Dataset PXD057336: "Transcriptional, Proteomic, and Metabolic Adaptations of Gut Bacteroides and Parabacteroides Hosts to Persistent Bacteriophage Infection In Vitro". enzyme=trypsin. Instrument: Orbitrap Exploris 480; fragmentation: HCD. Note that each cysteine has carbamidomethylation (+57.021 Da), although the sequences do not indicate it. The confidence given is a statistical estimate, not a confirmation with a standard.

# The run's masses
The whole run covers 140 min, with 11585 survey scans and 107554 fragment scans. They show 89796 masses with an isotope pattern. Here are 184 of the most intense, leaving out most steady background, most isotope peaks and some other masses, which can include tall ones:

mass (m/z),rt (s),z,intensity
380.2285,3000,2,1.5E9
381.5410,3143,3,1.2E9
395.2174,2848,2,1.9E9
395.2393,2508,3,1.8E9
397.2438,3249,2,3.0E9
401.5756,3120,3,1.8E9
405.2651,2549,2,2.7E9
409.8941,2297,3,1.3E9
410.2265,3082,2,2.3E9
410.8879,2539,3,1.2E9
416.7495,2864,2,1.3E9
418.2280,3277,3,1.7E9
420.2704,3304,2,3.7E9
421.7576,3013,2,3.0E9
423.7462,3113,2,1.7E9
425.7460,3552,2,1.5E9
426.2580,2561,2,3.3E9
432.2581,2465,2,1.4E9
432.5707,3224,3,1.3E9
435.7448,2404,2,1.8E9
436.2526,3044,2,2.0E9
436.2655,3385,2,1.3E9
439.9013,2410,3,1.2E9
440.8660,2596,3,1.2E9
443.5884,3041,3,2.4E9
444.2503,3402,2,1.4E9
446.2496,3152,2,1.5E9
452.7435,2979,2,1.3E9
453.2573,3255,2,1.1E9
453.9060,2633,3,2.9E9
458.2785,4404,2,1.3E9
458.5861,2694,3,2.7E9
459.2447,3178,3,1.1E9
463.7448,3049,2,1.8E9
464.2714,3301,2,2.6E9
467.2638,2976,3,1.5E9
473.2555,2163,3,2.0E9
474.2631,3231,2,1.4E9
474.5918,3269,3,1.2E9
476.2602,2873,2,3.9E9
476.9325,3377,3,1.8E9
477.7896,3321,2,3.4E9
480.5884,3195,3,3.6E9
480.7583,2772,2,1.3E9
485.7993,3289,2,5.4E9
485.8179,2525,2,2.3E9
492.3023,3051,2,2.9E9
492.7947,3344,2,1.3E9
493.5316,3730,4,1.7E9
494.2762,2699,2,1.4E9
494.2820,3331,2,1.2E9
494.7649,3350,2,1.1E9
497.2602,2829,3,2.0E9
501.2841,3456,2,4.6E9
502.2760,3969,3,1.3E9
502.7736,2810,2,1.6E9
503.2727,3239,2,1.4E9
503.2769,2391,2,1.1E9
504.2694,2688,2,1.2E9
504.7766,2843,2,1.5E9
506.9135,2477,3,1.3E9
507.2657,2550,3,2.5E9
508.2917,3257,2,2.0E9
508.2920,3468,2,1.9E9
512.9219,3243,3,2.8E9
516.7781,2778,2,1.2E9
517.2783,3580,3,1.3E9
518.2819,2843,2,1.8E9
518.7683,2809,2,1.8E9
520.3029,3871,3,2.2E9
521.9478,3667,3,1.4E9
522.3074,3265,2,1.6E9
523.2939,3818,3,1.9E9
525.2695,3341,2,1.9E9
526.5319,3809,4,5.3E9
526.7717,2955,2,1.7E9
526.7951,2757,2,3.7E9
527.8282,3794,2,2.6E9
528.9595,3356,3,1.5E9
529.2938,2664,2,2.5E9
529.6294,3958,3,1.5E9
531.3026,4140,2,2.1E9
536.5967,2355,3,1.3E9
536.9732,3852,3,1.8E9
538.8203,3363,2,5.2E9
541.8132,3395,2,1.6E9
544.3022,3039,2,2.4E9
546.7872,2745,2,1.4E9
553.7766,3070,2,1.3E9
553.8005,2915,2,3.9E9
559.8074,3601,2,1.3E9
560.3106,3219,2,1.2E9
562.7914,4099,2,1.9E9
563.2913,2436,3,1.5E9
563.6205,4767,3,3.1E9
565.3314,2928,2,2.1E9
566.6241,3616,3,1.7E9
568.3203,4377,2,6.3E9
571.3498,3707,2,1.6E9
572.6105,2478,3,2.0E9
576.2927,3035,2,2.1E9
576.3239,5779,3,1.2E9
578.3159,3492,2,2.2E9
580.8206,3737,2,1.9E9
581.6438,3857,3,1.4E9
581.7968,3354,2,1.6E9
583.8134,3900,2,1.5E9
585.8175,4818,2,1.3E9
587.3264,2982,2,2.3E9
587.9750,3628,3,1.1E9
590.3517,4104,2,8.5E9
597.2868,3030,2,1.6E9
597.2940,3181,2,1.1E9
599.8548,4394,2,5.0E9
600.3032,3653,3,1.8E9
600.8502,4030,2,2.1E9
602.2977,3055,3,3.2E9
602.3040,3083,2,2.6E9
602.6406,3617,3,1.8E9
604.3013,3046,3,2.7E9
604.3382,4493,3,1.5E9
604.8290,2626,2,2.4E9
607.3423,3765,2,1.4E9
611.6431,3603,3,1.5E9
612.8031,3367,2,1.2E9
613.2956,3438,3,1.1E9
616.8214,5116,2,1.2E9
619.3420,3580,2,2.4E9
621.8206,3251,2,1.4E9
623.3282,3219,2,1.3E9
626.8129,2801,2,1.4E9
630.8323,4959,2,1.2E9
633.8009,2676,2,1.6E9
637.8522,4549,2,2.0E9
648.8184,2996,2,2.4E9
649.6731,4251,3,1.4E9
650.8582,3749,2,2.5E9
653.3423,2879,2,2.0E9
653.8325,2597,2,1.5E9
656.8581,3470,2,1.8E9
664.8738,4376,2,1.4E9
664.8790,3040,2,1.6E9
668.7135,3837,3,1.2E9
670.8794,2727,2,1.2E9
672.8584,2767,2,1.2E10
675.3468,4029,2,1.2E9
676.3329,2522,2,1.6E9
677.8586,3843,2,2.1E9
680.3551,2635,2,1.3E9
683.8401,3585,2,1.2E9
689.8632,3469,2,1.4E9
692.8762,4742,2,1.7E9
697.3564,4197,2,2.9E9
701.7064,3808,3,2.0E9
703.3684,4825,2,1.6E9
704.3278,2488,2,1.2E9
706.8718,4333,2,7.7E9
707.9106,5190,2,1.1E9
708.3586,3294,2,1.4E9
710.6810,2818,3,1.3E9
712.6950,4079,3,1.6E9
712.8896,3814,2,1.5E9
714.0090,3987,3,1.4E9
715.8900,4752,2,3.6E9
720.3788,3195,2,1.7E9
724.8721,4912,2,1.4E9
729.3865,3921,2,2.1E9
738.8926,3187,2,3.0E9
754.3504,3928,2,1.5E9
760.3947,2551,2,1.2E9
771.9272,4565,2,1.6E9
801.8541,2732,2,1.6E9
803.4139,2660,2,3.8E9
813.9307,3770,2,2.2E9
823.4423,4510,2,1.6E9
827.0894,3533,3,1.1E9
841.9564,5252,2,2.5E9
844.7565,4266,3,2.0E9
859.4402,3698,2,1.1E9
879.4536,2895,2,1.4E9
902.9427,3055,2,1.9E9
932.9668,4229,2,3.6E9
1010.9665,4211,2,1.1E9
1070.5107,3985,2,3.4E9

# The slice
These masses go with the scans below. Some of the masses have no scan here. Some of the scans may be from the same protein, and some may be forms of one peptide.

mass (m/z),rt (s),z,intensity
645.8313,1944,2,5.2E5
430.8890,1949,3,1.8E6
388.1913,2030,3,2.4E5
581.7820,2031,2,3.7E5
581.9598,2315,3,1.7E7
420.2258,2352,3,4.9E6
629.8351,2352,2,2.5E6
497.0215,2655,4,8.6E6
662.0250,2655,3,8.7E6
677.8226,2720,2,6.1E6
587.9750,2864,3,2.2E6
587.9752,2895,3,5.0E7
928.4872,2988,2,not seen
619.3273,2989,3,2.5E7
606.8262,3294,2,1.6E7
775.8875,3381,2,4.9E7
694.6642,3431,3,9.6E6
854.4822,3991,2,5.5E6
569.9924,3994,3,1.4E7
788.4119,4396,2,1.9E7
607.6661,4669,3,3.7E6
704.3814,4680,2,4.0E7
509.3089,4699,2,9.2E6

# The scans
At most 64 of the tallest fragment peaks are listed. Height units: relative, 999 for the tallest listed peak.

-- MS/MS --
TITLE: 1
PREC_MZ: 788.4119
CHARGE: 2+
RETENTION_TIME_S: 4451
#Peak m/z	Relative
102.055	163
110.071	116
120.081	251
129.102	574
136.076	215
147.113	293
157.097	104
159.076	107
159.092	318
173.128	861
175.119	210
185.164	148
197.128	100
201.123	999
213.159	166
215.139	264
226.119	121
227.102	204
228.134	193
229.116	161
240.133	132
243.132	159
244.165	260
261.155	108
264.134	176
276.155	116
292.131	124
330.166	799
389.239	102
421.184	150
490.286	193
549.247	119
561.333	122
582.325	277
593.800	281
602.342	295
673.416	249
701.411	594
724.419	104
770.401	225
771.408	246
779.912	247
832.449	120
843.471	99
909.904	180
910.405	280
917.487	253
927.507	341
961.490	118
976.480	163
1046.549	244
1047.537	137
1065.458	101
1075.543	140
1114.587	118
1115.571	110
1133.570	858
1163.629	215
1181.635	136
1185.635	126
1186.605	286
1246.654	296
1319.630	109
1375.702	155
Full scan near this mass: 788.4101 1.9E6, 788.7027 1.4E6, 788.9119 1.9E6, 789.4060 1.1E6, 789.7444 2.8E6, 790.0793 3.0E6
Ranking:
- SLEISEENLATIEK - 99%
Protein: Uncharacterized protein (DW712_01835, A0A3E4KU26, Bacteroides intestinalis)
Assignments: b2 at 201.123; a2 at 173.128; y10 at 1133.570; b3 at 330.166; y1-H2O at 129.102; y11 at 1246.654; y1 at 147.113; y8 at 917.487; y4 at 490.286; imm. E at 102.055; y12 at 1375.702; y2 at 276.155; y3 at 389.239
Apparently also in the isolation window: RGVAAFVPEWNAENCIQCNK, charge 3, m/z 788.37; its peaks: y2 at 261.155; y3 at 421.184; y4 at 549.247; b6 at 602.342; b7 at 701.411; b9 at 927.507

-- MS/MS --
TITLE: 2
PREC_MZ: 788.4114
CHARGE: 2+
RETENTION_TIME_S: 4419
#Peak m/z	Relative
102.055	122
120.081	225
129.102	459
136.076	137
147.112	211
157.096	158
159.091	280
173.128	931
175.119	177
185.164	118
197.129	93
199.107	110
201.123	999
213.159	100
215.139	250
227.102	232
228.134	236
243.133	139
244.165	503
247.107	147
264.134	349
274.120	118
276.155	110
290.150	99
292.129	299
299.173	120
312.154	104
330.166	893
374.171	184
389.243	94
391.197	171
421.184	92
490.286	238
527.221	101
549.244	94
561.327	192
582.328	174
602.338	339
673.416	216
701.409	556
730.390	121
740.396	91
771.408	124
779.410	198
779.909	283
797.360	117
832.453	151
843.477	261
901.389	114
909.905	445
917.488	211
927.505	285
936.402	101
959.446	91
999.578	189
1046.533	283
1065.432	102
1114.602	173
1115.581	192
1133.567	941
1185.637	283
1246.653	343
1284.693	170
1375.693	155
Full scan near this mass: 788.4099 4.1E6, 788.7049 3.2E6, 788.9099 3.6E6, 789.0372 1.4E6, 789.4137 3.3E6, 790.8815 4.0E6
The same precursor as scan 1. Recurring here: that scan's y1, y2, y3, y4, y8, y10, y11 and y12.
Ranking:
- SLEISEENLATIEK - 99%
Protein: Uncharacterized protein (DW712_01835, A0A3E4KU26, Bacteroides intestinalis)
Assignments: b2 at 201.123; y10 at 1133.567; a2 at 173.128; b3 at 330.166; y1-H2O at 129.102; y11 at 1246.653; y9 at 1046.533; precursor-H2O 2+ M+1 at 779.909; y4 at 490.286; y8 at 917.488; y1 at 147.112; precursor-H2O 2+ at 779.410; y5 at 561.327; y12 at 1375.693; imm. E at 102.055; internal NLA at 299.173; y2 at 276.155; b3-H2O at 312.154; y3 at 389.243
Apparently also in the isolation window: RGVAAFVPEWNAENCIQCNK, charge 3, m/z 788.37; its peaks: y3 at 421.184; y4 at 549.244; b6 at 602.338; b7 at 701.409; b9 at 927.505; y7 at 936.402

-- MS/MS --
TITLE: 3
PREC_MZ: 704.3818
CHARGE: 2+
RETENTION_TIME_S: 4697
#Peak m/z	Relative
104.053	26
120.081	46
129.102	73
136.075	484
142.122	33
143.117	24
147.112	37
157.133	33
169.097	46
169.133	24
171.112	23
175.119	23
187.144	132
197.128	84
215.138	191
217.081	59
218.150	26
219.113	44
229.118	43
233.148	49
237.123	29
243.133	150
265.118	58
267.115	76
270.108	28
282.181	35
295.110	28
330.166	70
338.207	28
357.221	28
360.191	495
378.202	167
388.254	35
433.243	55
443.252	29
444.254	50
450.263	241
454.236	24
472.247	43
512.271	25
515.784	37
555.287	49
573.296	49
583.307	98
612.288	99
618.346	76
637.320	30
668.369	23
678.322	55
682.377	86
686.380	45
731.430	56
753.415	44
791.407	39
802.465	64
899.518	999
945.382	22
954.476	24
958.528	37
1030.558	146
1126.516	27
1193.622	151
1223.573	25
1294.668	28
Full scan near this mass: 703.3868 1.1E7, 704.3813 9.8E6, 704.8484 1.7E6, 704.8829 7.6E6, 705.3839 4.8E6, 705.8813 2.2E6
Ranking:
- LTYMPAITEAVAK - 99%
Protein: Dihydrolipoamide acetyltransferase component of pyruvate dehydrogenase complex (DWX27_10925, A0AAQ0RRT4, Bacteroides intestinalis)
Assignments: y9 at 899.518; b3-H2O at 360.191; imm. Y at 136.075; y9 2+ at 450.263; b2 at 215.138; b3 at 378.202; y11 at 1193.622; y10 at 1030.558; a2 at 187.144; internal PAITEA at 583.307; b2-H2O at 197.128; y6 at 618.346; internal YM-CO at 267.115; y1-H2O at 129.102; y8 at 802.465; internal TY at 265.118; y7 at 731.430; internal PA at 169.097; y1 at 147.112; y10 2+ at 515.784; y4 at 388.254; internal PAI at 282.181; internal TY-CO at 237.123; y12 at 1294.668; internal YM at 295.110; y2 at 218.150; imm. M at 104.053; internal PAITE at 512.271; internal AV-CO at 143.117; internal AV at 171.112

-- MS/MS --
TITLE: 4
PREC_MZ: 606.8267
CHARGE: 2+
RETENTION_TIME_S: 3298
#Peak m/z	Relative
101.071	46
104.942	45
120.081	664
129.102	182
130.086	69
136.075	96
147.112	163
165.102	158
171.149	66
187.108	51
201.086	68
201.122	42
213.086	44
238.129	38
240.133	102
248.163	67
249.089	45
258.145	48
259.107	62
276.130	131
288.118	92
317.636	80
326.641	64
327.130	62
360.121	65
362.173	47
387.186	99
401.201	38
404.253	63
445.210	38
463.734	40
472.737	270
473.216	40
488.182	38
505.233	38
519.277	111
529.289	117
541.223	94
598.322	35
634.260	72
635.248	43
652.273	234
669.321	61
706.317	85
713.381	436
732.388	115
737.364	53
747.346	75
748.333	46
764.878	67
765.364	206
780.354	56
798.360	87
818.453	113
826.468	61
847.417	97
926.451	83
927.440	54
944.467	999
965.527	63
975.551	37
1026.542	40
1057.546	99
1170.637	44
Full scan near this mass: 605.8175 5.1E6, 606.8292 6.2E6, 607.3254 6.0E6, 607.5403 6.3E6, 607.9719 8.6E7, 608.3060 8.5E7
Ranking:
- VSAEIPSPVEGK - 99%
Protein: Dihydrolipoamide acetyltransferase component of pyruvate dehydrogenase complex (DWX27_10925, A0AAQ0RRT4, Bacteroides intestinalis)
Assignments: y7 at 713.381; y1-H2O at 129.102; y1 at 147.112; y5 at 529.289; b3-H2O at 240.133; b4 at 387.186; y1-NH3 at 130.086; y8 at 826.468; b2 at 187.108; b3 at 258.145; y10 at 1026.542

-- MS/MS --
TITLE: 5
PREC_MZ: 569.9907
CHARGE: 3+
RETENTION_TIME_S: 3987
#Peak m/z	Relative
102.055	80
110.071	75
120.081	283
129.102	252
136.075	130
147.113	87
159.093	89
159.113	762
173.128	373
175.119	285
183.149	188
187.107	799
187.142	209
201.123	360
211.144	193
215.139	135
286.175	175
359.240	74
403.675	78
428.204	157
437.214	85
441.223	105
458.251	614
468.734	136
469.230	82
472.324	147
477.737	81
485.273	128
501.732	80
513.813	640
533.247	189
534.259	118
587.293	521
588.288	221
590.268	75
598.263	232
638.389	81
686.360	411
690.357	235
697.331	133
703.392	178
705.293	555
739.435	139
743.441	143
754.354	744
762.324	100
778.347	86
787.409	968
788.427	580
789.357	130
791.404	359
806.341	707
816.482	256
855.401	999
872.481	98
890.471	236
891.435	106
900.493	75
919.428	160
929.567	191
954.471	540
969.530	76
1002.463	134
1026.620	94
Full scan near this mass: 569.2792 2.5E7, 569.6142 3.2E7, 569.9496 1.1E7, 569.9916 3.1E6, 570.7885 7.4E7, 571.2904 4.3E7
Ranking:
- KPAVIETPEGDVIAIR - 90%
Protein: Dihydrolipoamide acetyltransferase component of pyruvate dehydrogenase complex (DWX27_10925, A0AAQ0RRT4, Bacteroides intestinalis)
Assignments: y1 at 175.119; y4 at 472.324; y7 at 743.441; b7 at 739.435; y9 2+ at 485.273; y8 at 872.481; b6 at 638.389; imm. E at 102.055; y9 at 969.530; y3 at 359.240
Apparently also in the isolation window: RFNDGDTITVEPWR, charge 3, m/z 569.28; its peaks: y3 at 458.251; b4 at 533.247; y4 at 587.293; b5 at 590.268; y5 at 686.360; b6 at 705.293; y6 at 787.409; b7 at 806.341; y7 at 900.493; b8 at 919.428

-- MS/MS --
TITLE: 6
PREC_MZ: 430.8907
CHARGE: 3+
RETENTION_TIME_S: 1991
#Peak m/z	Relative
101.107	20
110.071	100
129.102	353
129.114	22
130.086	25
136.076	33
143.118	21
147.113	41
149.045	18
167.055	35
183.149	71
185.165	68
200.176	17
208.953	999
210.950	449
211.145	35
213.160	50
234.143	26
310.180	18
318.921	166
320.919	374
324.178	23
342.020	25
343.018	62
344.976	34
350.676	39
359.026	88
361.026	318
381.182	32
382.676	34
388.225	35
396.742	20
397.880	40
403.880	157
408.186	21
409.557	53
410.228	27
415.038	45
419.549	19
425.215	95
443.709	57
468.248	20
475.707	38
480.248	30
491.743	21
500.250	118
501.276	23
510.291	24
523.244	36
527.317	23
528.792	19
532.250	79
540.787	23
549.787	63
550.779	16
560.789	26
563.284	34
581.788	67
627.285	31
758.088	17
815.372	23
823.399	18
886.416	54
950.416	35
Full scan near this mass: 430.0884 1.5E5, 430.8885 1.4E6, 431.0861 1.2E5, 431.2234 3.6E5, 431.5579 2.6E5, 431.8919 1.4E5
Ranking:
- KVIADHM(ox)VM(ox)SK - 99%
Protein: Dihydrolipoamide acetyltransferase component of pyruvate dehydrogenase complex (DWX27_10925, A0AAQ0RRT4, Bacteroides intestinalis)
Assignments: y1-H2O at 129.102; y9-CH4SO 2+ at 500.250; imm. H at 110.071; precursor-NH3 3+ at 425.215; y9 2+ at 532.250; y10 2+ at 581.788; y10-CH4SO 2+ at 549.787; y8-CH4SO 2+ at 443.709; y8-CH4SO at 886.416; precursor-CH4SO 3+ at 409.557; y1 at 147.113; y6-CH4SO 2+ at 350.676; y8 2+ at 475.707; y9-H2O 2+ at 523.244; b2-NH3 at 211.145; y8 at 950.416; y6 2+ at 382.676; y5-CH4SO at 563.284; y3 at 381.182; y5 at 627.285; y4 at 480.248; y2 at 234.143; y1-NH3 at 130.086; b5-NH3 at 510.291; b5 at 527.317; y7-CH4SO at 815.372; b6-NH3 2+ at 324.178; a1 at 101.107; a2 at 200.176

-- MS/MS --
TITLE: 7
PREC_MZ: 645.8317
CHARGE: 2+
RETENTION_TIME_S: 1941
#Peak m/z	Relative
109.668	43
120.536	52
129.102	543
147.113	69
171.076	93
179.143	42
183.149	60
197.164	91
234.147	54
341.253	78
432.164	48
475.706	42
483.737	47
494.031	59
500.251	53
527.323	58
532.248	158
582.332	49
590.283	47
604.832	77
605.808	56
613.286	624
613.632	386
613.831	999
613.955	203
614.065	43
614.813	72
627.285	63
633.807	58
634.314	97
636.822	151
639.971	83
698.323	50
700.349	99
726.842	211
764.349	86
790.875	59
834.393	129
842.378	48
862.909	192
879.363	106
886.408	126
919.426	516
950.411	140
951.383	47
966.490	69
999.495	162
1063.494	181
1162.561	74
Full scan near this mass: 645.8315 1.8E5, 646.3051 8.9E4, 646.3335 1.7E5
Same neutral mass as scan 6, in a different charge state. The peaks in common include that scan's b5, y1, y2, y5, y8, y8 2+ and y9 2+.
Ranking:
- KVIADHM(ox)VM(ox)SK - 99%
Protein: Dihydrolipoamide acetyltransferase component of pyruvate dehydrogenase complex (DWX27_10925, A0AAQ0RRT4, Bacteroides intestinalis)
Assignments: precursor-CH4SO 2+ at 613.831; y1-H2O at 129.102; y9 at 1063.494; y9-CH4SO at 999.495; y9 2+ at 532.248; precursor-H2O 2+ at 636.822; y8 at 950.411; y8-CH4SO at 886.408; y7 at 879.363; y6-CH4SO at 700.349; y6 at 764.349; b3 at 341.253; y10 at 1162.561; y1 at 147.113; y5 at 627.285; b5 at 527.323; y2 at 234.147; y9-CH4SO 2+ at 500.251; y8 2+ at 475.706

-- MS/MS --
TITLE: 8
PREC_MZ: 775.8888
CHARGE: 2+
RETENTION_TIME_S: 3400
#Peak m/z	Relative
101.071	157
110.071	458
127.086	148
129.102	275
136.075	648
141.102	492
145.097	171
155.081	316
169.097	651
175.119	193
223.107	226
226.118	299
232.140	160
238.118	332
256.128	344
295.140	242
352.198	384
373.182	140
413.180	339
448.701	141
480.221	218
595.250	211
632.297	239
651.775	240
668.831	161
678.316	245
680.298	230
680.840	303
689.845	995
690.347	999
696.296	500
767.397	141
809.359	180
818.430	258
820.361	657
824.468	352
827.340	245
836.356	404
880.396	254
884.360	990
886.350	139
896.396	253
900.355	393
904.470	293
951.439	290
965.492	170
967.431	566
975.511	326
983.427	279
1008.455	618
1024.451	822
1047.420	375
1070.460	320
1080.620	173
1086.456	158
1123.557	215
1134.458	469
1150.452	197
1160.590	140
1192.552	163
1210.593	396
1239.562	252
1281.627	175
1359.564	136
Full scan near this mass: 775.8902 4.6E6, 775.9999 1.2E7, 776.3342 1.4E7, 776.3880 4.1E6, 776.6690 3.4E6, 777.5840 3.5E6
Ranking:
- TAPASGTFSAEGVEVK - 90%
Protein: Dihydrolipoamide acetyltransferase component of pyruvate dehydrogenase complex (DWX27_10925, A0AAQ0RRT4, Bacteroides intestinalis)
Assignments: y14 2+ M+1 at 690.347; y14 2+ at 689.845; y12 at 1210.593; b2-H2O at 155.081; y14-H2O 2+ at 680.840; y1-H2O at 129.102; y8 at 818.430; y11 at 1123.557; y13 at 1281.627; a2 at 145.097; y9 at 965.492
Apparently also in the isolation window: TLHPDNM(ox)AAGPASYGMTDTM(ox)GR, charge 3, m/z 776.00; its peaks: y1 at 175.119; y2 at 232.140; b3 at 352.198; y4 at 480.221; y5 at 595.250; b6 at 678.316; y6 at 696.296; y7 at 827.340; y8 at 884.360; b8 at 896.396; b9 at 967.431; b10 at 1024.451; y9 at 1047.420; y10 at 1134.458; y13 at 1359.564

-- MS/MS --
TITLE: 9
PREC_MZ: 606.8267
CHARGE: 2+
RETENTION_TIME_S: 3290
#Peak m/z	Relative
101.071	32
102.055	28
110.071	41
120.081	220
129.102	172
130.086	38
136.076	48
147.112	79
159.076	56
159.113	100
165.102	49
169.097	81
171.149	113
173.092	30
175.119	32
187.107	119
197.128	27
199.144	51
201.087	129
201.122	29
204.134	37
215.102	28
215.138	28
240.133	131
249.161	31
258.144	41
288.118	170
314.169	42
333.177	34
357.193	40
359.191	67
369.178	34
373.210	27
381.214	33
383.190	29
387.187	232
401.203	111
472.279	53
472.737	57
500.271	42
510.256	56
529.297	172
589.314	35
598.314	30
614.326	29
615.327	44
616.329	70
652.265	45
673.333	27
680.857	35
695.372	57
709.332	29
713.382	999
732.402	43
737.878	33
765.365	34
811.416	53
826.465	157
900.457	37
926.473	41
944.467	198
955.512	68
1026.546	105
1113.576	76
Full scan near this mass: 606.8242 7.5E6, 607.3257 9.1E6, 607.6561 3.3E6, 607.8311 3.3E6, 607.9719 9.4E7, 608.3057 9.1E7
Same precursor as scan 4 and at about the same time. Recurring here: that scan's b2, b3, b4, y1, y5, y7, y8 and y10.
Ranking:
- VSAEIPSPVEGK - 99%
Protein: Dihydrolipoamide acetyltransferase component of pyruvate dehydrogenase complex (DWX27_10925, A0AAQ0RRT4, Bacteroides intestinalis)
Assignments: y7 at 713.382; b4 at 387.187; y1-H2O at 129.102; y5 at 529.297; internal SAE at 288.118; y8 at 826.465; b3-H2O at 240.133; internal AE at 201.087; b2 at 187.107; internal SAEI at 401.203; y10 at 1026.546; a2 at 159.113; b2-H2O at 169.097; y1 at 147.112; y11 at 1113.576; y6 at 616.329; y9 at 955.512; a4 at 359.191; y7-H2O at 695.372; internal SA at 159.076; internal PSPVE at 510.256; a5 at 472.279; internal AEI at 314.169; b5 at 500.271; b3 at 258.144; y7 2+ at 357.193; y1-NH3 at 130.086; y2 at 204.134; b4-H2O at 369.178; y3 at 333.177; internal PSPV at 381.214; internal AE-CO at 173.092; precursor-NH3 2+ at 598.314; internal PVEG at 383.190; imm. E at 102.055; internal PV at 197.128

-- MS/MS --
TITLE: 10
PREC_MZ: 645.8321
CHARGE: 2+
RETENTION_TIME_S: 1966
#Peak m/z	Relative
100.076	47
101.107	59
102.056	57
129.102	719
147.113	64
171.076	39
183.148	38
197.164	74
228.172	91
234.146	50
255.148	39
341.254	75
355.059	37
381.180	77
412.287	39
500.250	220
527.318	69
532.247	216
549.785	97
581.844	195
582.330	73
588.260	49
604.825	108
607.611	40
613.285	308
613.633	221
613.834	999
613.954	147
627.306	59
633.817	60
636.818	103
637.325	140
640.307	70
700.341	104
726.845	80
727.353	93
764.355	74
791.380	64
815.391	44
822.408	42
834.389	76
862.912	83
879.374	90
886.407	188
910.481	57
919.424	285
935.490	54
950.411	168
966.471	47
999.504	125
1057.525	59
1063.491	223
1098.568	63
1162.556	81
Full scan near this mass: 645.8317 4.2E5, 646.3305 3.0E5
The same neutral mass as scan 6, at another charge and at about the same time. Recurring here: scan 6's b5, y1, y2, y3, y8 and y9 2+.
Ranking:
- KVIADHM(ox)VM(ox)SK - 99%
Protein: Dihydrolipoamide acetyltransferase component of pyruvate dehydrogenase complex (DWX27_10925, A0AAQ0RRT4, Bacteroides intestinalis)
Assignments: precursor-CH4SO 2+ at 613.834; y1-H2O at 129.102; y9 at 1063.491; y9-CH4SO 2+ at 500.250; y9 2+ at 532.247; y8-CH4SO at 886.407; y8 at 950.411; precursor-NH3 2+ at 637.325; y6-CH4SO at 700.341; precursor-H2O 2+ at 636.818; b2 at 228.172; y7 at 879.374; y10 at 1162.556; y3 at 381.180; b3 at 341.254; y6 at 764.355; b5 at 527.318; y1 at 147.113; y10-CH4SO at 1098.568; a1 at 101.107; b9 at 1057.525; b8 at 910.481; y2 at 234.146; b4 at 412.287

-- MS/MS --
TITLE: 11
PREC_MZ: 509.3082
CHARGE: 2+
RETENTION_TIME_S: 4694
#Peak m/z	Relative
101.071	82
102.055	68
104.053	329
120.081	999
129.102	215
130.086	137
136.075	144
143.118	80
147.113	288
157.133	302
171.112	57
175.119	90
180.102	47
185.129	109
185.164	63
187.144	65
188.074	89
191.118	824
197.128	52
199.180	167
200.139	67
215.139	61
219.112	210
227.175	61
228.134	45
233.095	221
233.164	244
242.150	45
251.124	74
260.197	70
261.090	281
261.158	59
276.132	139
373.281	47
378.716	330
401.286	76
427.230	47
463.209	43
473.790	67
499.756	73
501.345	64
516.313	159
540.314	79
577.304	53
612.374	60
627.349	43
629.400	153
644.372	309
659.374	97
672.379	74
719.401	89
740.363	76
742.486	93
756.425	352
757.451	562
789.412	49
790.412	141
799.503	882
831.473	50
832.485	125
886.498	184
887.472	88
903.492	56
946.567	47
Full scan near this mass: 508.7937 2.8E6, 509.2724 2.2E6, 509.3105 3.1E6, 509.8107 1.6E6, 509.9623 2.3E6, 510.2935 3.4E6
Ranking:
- AFGLQQLIK - 99%
Protein: Uncharacterized protein (DW712_01835, A0A3E4KU26, Bacteroides intestinalis)
Assignments: imm. F at 120.081; y7 at 799.503; a2 at 191.118; y1 at 147.113; y1-H2O at 129.102; b2 at 219.112; y5 at 629.400; b3 at 276.132; y1-NH3 at 130.086; y6 at 742.486; imm. Q at 101.071; y2 at 260.197; y8 2+ at 473.790; y4 at 501.345; y5-NH3 at 612.374; y8 at 946.567; internal GLQQ at 427.230; y3 at 373.281
Apparently also in the isolation window: MEIQDILR, charge 2, m/z 509.27; its peaks: y1 at 175.119; b2 at 261.090; y3 at 401.286; y4 at 516.313; y5 at 644.372; y7 at 886.498

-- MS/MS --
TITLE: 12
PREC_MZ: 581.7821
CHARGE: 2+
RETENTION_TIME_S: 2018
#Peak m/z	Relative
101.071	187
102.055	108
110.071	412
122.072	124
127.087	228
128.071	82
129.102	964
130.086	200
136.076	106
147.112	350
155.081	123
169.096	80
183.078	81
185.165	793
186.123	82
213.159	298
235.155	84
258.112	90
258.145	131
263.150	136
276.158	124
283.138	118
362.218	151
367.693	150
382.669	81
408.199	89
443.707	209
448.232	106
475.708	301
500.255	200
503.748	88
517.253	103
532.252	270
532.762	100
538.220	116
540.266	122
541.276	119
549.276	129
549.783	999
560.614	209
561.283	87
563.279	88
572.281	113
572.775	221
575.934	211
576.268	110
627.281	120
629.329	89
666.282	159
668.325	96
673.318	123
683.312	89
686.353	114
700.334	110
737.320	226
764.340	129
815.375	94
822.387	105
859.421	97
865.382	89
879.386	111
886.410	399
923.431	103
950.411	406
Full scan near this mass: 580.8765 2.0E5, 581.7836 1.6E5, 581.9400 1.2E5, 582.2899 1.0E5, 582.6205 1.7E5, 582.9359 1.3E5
Relative to scan 7, this peptide measures about 128.10 Da lighter. Recurring here: scan 7's y1, y5, y6, y8, y8 2+ and y9 2+. Moved by the same mass: that scan's b3 to 213.159 (b2 here).
Ranking:
- VIADHM(ox)VM(ox)SK - 99%
Protein: Dihydrolipoamide acetyltransferase component of pyruvate dehydrogenase complex (DWX27_10925, A0AAQ0RRT4, Bacteroides intestinalis)
Assignments: precursor-CH4SO 2+ at 549.783; y1-H2O at 129.102; a2 at 185.165; imm. H at 110.071; y8 at 950.411; y8-CH4SO at 886.410; y1 at 147.112; y8 2+ at 475.708; b2 at 213.159; y9 2+ at 532.252; precursor-H2O 2+ at 572.775; y8-CH4SO 2+ at 443.707; y1-NH3 at 130.086; y6 at 764.340; y5 at 627.281; y7 at 879.386; y7-CH4SO at 815.375; b6 at 683.312; y6 2+ at 382.669

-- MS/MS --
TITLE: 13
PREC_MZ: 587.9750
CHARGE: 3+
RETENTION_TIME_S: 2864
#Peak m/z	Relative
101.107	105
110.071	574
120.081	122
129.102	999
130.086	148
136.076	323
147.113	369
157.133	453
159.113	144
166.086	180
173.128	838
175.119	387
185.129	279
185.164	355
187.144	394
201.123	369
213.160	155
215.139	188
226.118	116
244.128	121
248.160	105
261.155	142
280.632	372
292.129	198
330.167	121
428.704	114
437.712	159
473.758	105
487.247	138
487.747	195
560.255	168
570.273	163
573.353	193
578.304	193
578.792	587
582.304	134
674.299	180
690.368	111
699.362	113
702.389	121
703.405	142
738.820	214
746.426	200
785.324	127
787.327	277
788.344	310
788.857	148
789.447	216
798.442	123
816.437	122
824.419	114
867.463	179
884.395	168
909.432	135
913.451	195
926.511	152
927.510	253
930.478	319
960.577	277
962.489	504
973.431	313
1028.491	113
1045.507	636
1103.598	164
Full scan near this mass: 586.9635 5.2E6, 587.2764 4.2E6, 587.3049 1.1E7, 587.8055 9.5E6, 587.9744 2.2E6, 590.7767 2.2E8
Ranking:
- HTSPHVTNVVEVDVTK - 90%
Protein: Dihydrolipoamide acetyltransferase component of pyruvate dehydrogenase complex (DWX27_10925, A0AAQ0RRT4, Bacteroides intestinalis)
Assignments: y1-H2O at 129.102; imm. H at 110.071; b5 2+ at 280.632; y1 at 147.113; b5 at 560.255; y10 at 1103.598; b8 2+ at 437.712; y1-NH3 at 130.086; b9 2+ at 487.247; precursor-NH3 3+ at 582.304; b6 2+ at 330.167; b8-H2O 2+ at 428.704; y6 at 690.368; y2 at 248.160; imm. K at 101.107
Apparently also in the isolation window: KDNNEWLVR, charge 2, m/z 587.30; its peaks: y1 at 175.119; b2 at 244.128; y4 at 573.353; y5 at 702.389; y6 at 816.437; y7 at 930.478; y8 at 1045.507

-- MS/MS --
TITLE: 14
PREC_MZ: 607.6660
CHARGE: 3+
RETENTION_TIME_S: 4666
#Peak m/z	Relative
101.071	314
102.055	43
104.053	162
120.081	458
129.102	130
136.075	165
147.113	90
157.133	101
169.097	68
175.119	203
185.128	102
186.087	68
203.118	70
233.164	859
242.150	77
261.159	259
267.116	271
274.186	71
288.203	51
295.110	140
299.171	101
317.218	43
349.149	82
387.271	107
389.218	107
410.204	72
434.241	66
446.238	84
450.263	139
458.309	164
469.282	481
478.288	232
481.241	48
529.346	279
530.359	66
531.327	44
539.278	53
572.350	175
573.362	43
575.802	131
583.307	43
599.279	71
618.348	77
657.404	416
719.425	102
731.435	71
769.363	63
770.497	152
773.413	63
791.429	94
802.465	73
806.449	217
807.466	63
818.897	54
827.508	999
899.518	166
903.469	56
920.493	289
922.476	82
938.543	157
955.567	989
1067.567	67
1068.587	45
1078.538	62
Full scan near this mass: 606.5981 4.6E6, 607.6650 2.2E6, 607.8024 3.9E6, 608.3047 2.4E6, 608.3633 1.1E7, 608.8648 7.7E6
Against scan 3, the neutral mass is about 413.23 Da heavier. Recurring here: that scan's y1, y6, y7, y8, y9 and y9 2+. Shifted by that mass: that scan's b3 to 791.429 (b7 here).
Ranking:
- EGVKLTYMPAITEAVAK - 90%
Protein: Dihydrolipoamide acetyltransferase component of pyruvate dehydrogenase complex (DWX27_10925, A0AAQ0RRT4, Bacteroides intestinalis)
Assignments: y9 at 899.518; imm. Y at 136.075; imm. M at 104.053; y9 2+ at 450.263; y1-H2O at 129.102; b7 at 791.429; y1 at 147.113; b8 at 922.476; y6 at 618.348; y8 at 802.465; y7 at 731.435; b7-H2O at 773.413; y3 at 317.218; a1 at 102.055
Apparently also in the isolation window: FIQGLQAALVR, charge 2, m/z 608.36; its peaks: y1 at 175.119; b2 at 261.159; y2 at 274.186; y3 at 387.271; b3 at 389.218; b4 at 446.238; y4 at 458.309; y5 at 529.346; y6 at 657.404; y8 at 827.508; y9 at 955.567

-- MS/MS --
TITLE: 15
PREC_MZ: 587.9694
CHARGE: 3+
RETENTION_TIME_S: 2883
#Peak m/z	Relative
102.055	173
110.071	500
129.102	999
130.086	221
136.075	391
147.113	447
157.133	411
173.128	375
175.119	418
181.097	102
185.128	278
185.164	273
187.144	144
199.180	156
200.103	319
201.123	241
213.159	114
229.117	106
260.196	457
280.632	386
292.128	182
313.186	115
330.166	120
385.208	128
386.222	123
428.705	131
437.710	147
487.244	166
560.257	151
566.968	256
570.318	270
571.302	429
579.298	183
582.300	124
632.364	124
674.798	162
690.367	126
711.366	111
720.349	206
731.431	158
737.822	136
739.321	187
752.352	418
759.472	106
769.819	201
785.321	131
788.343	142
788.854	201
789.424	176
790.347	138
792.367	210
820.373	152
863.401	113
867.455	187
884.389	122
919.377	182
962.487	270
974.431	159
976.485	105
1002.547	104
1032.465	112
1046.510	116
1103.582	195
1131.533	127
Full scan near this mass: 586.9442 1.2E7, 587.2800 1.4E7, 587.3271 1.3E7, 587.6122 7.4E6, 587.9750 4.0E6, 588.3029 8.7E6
Same precursor as scan 13 and at about the same time. Recurring here: that scan's b5, b5 2+, b6 2+, b8 2+, b9 2+, y1, y6 and y10.
Ranking:
- HTSPHVTNVVEVDVTK - 90%
Protein: Dihydrolipoamide acetyltransferase component of pyruvate dehydrogenase complex (DWX27_10925, A0AAQ0RRT4, Bacteroides intestinalis)
Assignments: y1-H2O at 129.102; imm. H at 110.071; y1 at 147.113; b5 2+ at 280.632; y1-NH3 at 130.086; y10 at 1103.582; y7 at 789.424; imm. E at 102.055; b9 2+ at 487.244; b5 at 560.257; b8 2+ at 437.710; b8-H2O 2+ at 428.705; y6 at 690.367; precursor-NH3 3+ at 582.300; b6 2+ at 330.166; internal NVV at 313.186; y9 at 1002.547

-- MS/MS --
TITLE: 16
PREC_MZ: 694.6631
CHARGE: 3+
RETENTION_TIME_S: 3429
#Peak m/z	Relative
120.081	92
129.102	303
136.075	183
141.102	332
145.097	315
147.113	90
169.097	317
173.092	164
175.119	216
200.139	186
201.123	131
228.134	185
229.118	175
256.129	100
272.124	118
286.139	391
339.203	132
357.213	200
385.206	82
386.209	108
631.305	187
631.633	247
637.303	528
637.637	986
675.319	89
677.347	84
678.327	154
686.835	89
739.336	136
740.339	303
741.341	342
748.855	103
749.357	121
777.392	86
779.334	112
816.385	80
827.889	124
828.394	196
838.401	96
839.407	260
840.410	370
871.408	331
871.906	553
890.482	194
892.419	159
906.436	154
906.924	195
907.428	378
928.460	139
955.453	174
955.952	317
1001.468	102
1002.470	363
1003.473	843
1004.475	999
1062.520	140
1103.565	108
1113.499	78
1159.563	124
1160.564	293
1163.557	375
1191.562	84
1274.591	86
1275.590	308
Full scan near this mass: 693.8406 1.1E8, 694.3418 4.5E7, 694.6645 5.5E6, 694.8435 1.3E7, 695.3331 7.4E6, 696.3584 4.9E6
Ranking:
- TAPASGTFSAEGVEVKEMDR - 99%
Protein: Dihydrolipoamide acetyltransferase component of pyruvate dehydrogenase complex (DWX27_10925, A0AAQ0RRT4, Bacteroides intestinalis)
Assignments: y18 3+ M+1 at 637.637; y16 2+ M+1 at 871.906; y18 3+ at 637.303; y17 2+ M+1 at 907.428; y16 2+ at 871.408; y18 2+ M+1 at 955.952; a2 at 145.097; y13-NH3 2+ at 740.339; y1 at 175.119; internal EVK at 357.213; y15 2+ M+1 at 828.394; y17 2+ at 906.924; y18 2+ at 955.453; b2 at 173.092; y5 at 678.327; y7 at 906.436; y9 at 1062.520; internal EVK-H2O at 339.203; y15 2+ at 827.889; y13 2+ M+1 at 749.357; y13 2+ at 748.855; internal PAS at 256.129; imm. F at 120.081; y12 2+ at 675.319; y6 at 777.392; y10 at 1191.562
Apparently also in the isolation window: IDGVYVNSEYAR, charge 2, m/z 693.34; its peaks: b2 at 229.118; b3 at 286.139; b4 at 385.206; y6 at 739.336; y7 at 838.401; y8 at 1001.468

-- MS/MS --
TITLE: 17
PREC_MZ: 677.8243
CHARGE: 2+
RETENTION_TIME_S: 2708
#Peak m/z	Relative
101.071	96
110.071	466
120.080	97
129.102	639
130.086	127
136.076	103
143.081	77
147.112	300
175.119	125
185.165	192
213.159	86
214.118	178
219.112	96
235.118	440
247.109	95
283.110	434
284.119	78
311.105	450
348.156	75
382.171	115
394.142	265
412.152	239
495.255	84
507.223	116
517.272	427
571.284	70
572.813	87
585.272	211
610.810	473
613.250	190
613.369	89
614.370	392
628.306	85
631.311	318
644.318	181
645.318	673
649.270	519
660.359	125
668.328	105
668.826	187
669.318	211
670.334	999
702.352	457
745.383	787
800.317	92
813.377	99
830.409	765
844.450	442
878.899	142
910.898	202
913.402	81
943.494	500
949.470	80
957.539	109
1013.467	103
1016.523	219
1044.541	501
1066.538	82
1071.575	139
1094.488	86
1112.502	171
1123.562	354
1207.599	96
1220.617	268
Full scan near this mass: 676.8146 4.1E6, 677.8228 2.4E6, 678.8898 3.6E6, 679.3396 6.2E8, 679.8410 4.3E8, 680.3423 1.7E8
Ranking:
- M(ox)YTIQANPSGTR - 99%
Protein: Uncharacterized protein (DW712_01835, A0A3E4KU26, Bacteroides intestinalis)
Assignments: y8 at 830.409; y10 at 1044.541; y9 at 943.494; y7 at 702.352; b2 at 311.105; a2 at 283.110; y5 at 517.272; y6 at 631.311; b3-H2O at 394.142; b3 at 412.152; y1 at 175.119; b4-H2O at 507.223; imm. Y at 136.076; y8-NH3 at 813.377; y11 at 1207.599; imm. Q at 101.071; b2-CH4SO at 247.109; b3-CH4SO at 348.156

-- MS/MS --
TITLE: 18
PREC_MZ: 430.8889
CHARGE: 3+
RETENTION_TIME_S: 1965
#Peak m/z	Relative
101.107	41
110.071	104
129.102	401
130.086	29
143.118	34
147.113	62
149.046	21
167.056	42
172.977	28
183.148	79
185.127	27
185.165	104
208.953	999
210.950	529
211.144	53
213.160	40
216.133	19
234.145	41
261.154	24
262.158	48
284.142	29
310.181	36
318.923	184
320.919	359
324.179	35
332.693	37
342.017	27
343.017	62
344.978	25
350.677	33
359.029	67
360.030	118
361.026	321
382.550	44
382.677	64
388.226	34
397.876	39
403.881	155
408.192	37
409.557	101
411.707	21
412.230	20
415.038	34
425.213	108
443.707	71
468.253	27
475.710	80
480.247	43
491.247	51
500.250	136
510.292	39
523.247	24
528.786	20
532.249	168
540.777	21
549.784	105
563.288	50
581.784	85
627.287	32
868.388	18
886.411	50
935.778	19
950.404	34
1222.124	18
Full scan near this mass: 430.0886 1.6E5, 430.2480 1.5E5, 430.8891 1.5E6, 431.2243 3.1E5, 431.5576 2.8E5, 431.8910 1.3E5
The same neutral mass as scan 7, at another charge and at about the same time. Recurring here: that scan's y1, y2, y5, y8, y8 2+ and y9 2+.
Ranking:
- KVIADHM(ox)VM(ox)SK - 99%
Protein: Dihydrolipoamide acetyltransferase component of pyruvate dehydrogenase complex (DWX27_10925, A0AAQ0RRT4, Bacteroides intestinalis)
Assignments: y1-H2O at 129.102; y9 2+ at 532.249; y9-CH4SO 2+ at 500.250; precursor-NH3 3+ at 425.213; y10-CH4SO 2+ at 549.784; imm. H at 110.071; precursor-CH4SO 3+ at 409.557; y10 2+ at 581.784; y8 2+ at 475.710; y8-CH4SO 2+ at 443.707; y6 2+ at 382.677; y1 at 147.113; b2-NH3 at 211.144; y8-CH4SO at 886.411; y5-CH4SO at 563.288; y4 at 480.247; a1 at 101.107; y2 at 234.145; b5-NH3 at 510.292; b6 2+ at 332.693; b6-NH3 2+ at 324.179; y8 at 950.404; y6-CH4SO 2+ at 350.677; y5 at 627.287; y1-NH3 at 130.086; y9-H2O 2+ at 523.247; y2-H2O at 216.133

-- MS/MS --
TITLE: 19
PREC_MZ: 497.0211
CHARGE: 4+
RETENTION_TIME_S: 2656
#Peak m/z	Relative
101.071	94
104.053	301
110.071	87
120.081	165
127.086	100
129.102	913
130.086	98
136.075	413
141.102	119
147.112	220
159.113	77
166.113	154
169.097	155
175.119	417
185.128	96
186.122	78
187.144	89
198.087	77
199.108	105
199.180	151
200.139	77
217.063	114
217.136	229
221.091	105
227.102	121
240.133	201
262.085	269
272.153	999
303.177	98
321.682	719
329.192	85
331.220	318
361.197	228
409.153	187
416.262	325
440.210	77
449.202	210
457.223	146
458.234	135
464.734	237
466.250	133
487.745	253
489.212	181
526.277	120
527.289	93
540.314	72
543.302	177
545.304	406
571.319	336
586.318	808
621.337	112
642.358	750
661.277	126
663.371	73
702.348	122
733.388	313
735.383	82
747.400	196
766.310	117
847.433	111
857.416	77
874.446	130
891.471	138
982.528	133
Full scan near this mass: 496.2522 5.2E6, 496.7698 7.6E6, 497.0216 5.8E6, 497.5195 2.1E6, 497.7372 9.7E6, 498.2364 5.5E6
Ranking:
- KQSGGIMTAKPAATPEIQR isolated at M+1 - 99%
Protein: Dihydrolipoamide acetyltransferase component of pyruvate dehydrogenase complex (DWX27_10925, A0AAQ0RRT4, Bacteroides intestinalis)
Assignments: y5 at 642.358; y5 2+ at 321.682; y1 at 175.119; y4 at 545.304; b6 at 571.319; y3 at 416.262; imm. M at 104.053; b2-NH3 at 240.133; b2-H2O 2+ at 120.081; b5 at 458.234; y9 at 982.528; b9 at 874.446; b13 2+ at 621.337; y2 at 303.177; imm. Q at 101.071; y4-H2O at 527.289; b9-NH3 at 857.416

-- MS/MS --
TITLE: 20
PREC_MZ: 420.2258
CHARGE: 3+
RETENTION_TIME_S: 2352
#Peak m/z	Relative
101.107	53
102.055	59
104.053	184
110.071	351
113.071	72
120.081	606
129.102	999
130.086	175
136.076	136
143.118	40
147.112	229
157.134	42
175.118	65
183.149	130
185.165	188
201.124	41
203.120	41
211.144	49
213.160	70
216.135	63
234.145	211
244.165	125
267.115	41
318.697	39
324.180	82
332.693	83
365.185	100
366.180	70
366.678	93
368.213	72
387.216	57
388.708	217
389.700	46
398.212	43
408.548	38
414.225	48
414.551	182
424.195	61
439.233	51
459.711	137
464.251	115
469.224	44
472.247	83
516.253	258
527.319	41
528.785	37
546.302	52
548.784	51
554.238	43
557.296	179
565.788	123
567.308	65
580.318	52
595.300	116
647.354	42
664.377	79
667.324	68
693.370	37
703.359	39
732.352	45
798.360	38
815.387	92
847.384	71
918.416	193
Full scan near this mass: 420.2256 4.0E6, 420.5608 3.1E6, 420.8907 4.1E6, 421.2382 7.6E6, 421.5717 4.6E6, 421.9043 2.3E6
Relative to scan 18, the neutral mass is about 31.99 Da lighter. The peaks in common include that scan's b6 2+, y1 and y2. Shifted by that mass, divided by the ion's charge: scan 18's y5 to 595.300, y6 2+ to 366.678, y8 to 918.416, y8 2+ to 459.711, y9 2+ to 516.253.
Ranking:
- KVIADHMVMSK - 99%
Protein: Dihydrolipoamide acetyltransferase component of pyruvate dehydrogenase complex (DWX27_10925, A0AAQ0RRT4, Bacteroides intestinalis)
Assignments: y1-H2O at 129.102; imm. H at 110.071; y9 2+ at 516.253; y1 at 147.112; y2 at 234.145; y8 at 918.416; internal VI-CO at 185.165; imm. M at 104.053; precursor-NH3 3+ at 414.551; y1-NH3 at 130.086; y8 2+ at 459.711; y10 2+ at 565.788; y5 at 595.300; y4 at 464.251; y3 at 365.185; y6 2+ at 366.678; b6 2+ at 332.693; b6-NH3 2+ at 324.180; b6 at 664.377; y7 at 847.384; internal VI at 213.160; y2-H2O at 216.135; y7 2+ at 424.195; a1 at 101.107; b8-NH3 2+ at 439.233; b2-NH3 at 211.144; precursor-H2O 3+ at 414.225; b7-NH3 2+ at 389.700; y6 at 732.352; b7 2+ at 398.212; b6-NH3 at 647.354; b5 at 527.319

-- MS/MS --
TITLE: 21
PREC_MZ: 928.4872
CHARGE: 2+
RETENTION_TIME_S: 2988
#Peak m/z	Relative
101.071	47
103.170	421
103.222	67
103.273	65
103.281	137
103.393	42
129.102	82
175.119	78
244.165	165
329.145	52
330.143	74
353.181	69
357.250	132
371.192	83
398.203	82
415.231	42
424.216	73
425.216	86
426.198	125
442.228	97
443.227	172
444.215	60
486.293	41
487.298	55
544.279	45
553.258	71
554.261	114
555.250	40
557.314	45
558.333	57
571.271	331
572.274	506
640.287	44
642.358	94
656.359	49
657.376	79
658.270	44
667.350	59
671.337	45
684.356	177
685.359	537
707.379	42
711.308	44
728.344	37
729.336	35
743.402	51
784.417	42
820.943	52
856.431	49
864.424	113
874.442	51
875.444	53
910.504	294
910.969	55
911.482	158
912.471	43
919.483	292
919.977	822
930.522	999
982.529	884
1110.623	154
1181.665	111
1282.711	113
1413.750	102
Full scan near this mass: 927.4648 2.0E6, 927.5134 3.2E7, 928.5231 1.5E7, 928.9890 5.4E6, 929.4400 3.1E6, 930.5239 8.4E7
Ranking:
- QSGGIMTAKPAATPEIQR - 99%
Protein: Dihydrolipoamide acetyltransferase component of pyruvate dehydrogenase complex (DWX27_10925, A0AAQ0RRT4, Bacteroides intestinalis)
Assignments: y9 at 982.529; precursor-NH3 2+ at 919.977; precursor-H2O 2+ at 919.483; b5 at 443.227; y10 at 1110.623; b5-NH3 at 426.198; y12 at 1282.711; y11 at 1181.665; y13 at 1413.750; y5 at 642.358; b5-H2O at 425.216; internal EIQ at 371.192; y1 at 175.119; b4 at 330.143; internal EIQ-H2O at 353.181; b9 M+1 at 875.444; y16 2+ at 820.943; y6 at 743.402; b9 at 874.442; b9-H2O at 856.431; a1 at 101.071; y13 2+ at 707.379; a5 at 415.231; b8-H2O at 728.344

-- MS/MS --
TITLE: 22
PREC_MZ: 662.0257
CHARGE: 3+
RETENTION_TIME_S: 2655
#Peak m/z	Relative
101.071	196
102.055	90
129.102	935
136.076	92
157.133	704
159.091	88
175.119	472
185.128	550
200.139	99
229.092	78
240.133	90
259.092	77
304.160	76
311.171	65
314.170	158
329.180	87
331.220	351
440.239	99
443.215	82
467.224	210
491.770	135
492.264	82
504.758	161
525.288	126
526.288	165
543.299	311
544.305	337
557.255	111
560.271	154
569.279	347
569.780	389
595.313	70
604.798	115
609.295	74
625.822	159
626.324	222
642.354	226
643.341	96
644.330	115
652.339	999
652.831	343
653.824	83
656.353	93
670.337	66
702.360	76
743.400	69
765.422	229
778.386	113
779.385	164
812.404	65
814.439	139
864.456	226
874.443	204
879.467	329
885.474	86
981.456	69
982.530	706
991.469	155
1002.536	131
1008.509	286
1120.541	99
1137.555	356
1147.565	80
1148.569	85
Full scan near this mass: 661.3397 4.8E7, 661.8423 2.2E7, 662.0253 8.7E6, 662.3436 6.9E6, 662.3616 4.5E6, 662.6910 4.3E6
Compared with scan 21, this peptide measures about 128.10 Da heavier. Shared peaks include that scan's y1, y5, y6 and y9. Moved by the same mass: scan 21's b9 to 1002.536 (b10 here).
Ranking:
- KQSGGIMTAKPAATPEIQR - 99%
Protein: Dihydrolipoamide acetyltransferase component of pyruvate dehydrogenase complex (DWX27_10925, A0AAQ0RRT4, Bacteroides intestinalis)
Assignments: y9 at 982.530; y1 at 175.119; y17 2+ at 864.456; y5 at 642.354; b9 at 874.443; imm. Q at 101.071; y7 at 814.439; y9 2+ at 491.770; b10 at 1002.536; precursor-NH3 3+ at 656.353; imm. E at 102.055; b2-NH3 at 240.133; y8 at 885.474; b7 at 702.360; y6 at 743.400

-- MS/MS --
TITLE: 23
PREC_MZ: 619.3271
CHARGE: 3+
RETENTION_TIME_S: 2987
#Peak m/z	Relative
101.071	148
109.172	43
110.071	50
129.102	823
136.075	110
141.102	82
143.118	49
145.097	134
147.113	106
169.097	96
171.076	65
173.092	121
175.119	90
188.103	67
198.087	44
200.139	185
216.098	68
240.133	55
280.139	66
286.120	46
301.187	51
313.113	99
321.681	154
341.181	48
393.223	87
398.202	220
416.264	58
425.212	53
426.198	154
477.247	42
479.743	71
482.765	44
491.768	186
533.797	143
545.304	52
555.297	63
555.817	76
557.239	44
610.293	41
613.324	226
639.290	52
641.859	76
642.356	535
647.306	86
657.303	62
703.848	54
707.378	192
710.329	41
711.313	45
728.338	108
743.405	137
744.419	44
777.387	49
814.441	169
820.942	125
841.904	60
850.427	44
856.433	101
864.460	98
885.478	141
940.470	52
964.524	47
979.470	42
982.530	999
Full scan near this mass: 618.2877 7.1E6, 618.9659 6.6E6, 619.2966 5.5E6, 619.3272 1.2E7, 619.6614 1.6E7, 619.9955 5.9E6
Same neutral mass as scan 21, in a different charge state and at about the same time. The peaks in common include scan 21's y1, y5, y6, y9, y13 2+ and y16 2+.
Ranking:
- QSGGIMTAKPAATPEIQR - 99%
Protein: Dihydrolipoamide acetyltransferase component of pyruvate dehydrogenase complex (DWX27_10925, A0AAQ0RRT4, Bacteroides intestinalis)
Assignments: y9 at 982.530; y5 at 642.356; precursor-H2O 3+ at 613.324; y13 2+ at 707.378; y9 2+ at 491.768; internal AK at 200.139; y7 at 814.441; y5 2+ at 321.681; b5-NH3 at 426.198; a1 at 101.071; y8 at 885.478; y6 at 743.405; internal TA-CO at 145.097; y16 2+ at 820.942; internal TA at 173.092; b8-H2O at 728.338; b9-H2O at 856.433; b4-NH3 at 313.113; y17 2+ at 864.460; internal PA at 169.097; y1 at 175.119; internal PA-CO at 141.102; y10 2+ at 555.817; y12 2+ at 641.859; b2 at 216.098; a2 at 188.103; b7-H2O at 657.303; y3 at 416.264; internal PAA at 240.133; b5-H2O at 425.212; y4 at 545.304; internal TAK at 301.187; internal PAAT at 341.181; y9-H2O at 964.524; y9-H2O 2+ at 482.765; b6-NH3 at 557.239; b2-H2O at 198.087; b10-H2O 2+ at 477.247

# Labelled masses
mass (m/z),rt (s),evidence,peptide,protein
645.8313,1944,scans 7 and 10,KVIADHM(ox)VM(ox)SK,Dihydrolipoamide acetyltransferase component of pyruvate dehydrogenase complex (A0AAQ0RRT4)
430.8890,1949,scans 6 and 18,KVIADHM(ox)VM(ox)SK,Dihydrolipoamide acetyltransferase component of pyruvate dehydrogenase complex (A0AAQ0RRT4)
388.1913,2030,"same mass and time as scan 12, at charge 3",VIADHM(ox)VM(ox)SK,Dihydrolipoamide acetyltransferase component of pyruvate dehydrogenase complex (A0AAQ0RRT4)
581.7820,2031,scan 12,VIADHM(ox)VM(ox)SK,Dihydrolipoamide acetyltransferase component of pyruvate dehydrogenase complex (A0AAQ0RRT4)
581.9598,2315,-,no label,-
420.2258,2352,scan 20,KVIADHMVMSK,Dihydrolipoamide acetyltransferase component of pyruvate dehydrogenase complex (A0AAQ0RRT4)
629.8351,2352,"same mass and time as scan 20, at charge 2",KVIADHMVMSK,Dihydrolipoamide acetyltransferase component of pyruvate dehydrogenase complex (A0AAQ0RRT4)
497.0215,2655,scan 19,KQSGGIMTAKPAATPEIQR isolated at M+1,Dihydrolipoamide acetyltransferase component of pyruvate dehydrogenase complex (A0AAQ0RRT4)
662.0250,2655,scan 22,KQSGGIMTAKPAATPEIQR,Dihydrolipoamide acetyltransferase component of pyruvate dehydrogenase complex (A0AAQ0RRT4)
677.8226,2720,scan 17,M(ox)YTIQANPSGTR,Uncharacterized protein (A0A3E4KU26)
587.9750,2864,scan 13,HTSPHVTNVVEVDVTK,Dihydrolipoamide acetyltransferase component of pyruvate dehydrogenase complex (A0AAQ0RRT4)
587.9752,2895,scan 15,HTSPHVTNVVEVDVTK,Dihydrolipoamide acetyltransferase component of pyruvate dehydrogenase complex (A0AAQ0RRT4)
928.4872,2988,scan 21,QSGGIMTAKPAATPEIQR,Dihydrolipoamide acetyltransferase component of pyruvate dehydrogenase complex (A0AAQ0RRT4)
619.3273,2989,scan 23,QSGGIMTAKPAATPEIQR,Dihydrolipoamide acetyltransferase component of pyruvate dehydrogenase complex (A0AAQ0RRT4)
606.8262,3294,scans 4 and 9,VSAEIPSPVEGK,Dihydrolipoamide acetyltransferase component of pyruvate dehydrogenase complex (A0AAQ0RRT4)
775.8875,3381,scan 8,TAPASGTFSAEGVEVK,Dihydrolipoamide acetyltransferase component of pyruvate dehydrogenase complex (A0AAQ0RRT4)
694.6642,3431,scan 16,TAPASGTFSAEGVEVKEMDR,Dihydrolipoamide acetyltransferase component of pyruvate dehydrogenase complex (A0AAQ0RRT4)
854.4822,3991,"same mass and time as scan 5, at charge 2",KPAVIETPEGDVIAIR,Dihydrolipoamide acetyltransferase component of pyruvate dehydrogenase complex (A0AAQ0RRT4)
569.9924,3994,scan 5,KPAVIETPEGDVIAIR,Dihydrolipoamide acetyltransferase component of pyruvate dehydrogenase complex (A0AAQ0RRT4)
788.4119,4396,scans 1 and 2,SLEISEENLATIEK,Uncharacterized protein (A0A3E4KU26)
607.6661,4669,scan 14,EGVKLTYMPAITEAVAK,Dihydrolipoamide acetyltransferase component of pyruvate dehydrogenase complex (A0AAQ0RRT4)
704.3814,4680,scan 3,LTYMPAITEAVAK,Dihydrolipoamide acetyltransferase component of pyruvate dehydrogenase complex (A0AAQ0RRT4)
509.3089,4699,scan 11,AFGLQQLIK,Uncharacterized protein (A0A3E4KU26)

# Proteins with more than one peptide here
- Scans 1, 2, 11 and 17: 3 peptides of Uncharacterized protein (DW712_01835, A0A3E4KU26, Bacteroides intestinalis). These scans cover residues 1-26 and 81-89 of its 105 residues.
- Scans 3, 4, 5, 6, 7, 8, 9, 10, 12, 13, 14, 15, 16, 18, 19, 20, 21, 22 and 23: 11 peptides of Dihydrolipoamide acetyltransferase component of pyruvate dehydrogenase complex (DWX27_10925, A0AAQ0RRT4, Bacteroides intestinalis). These scans cover residues 45-56, 169-207, 210-236, 252-268 and 379-394 of its 429 residues.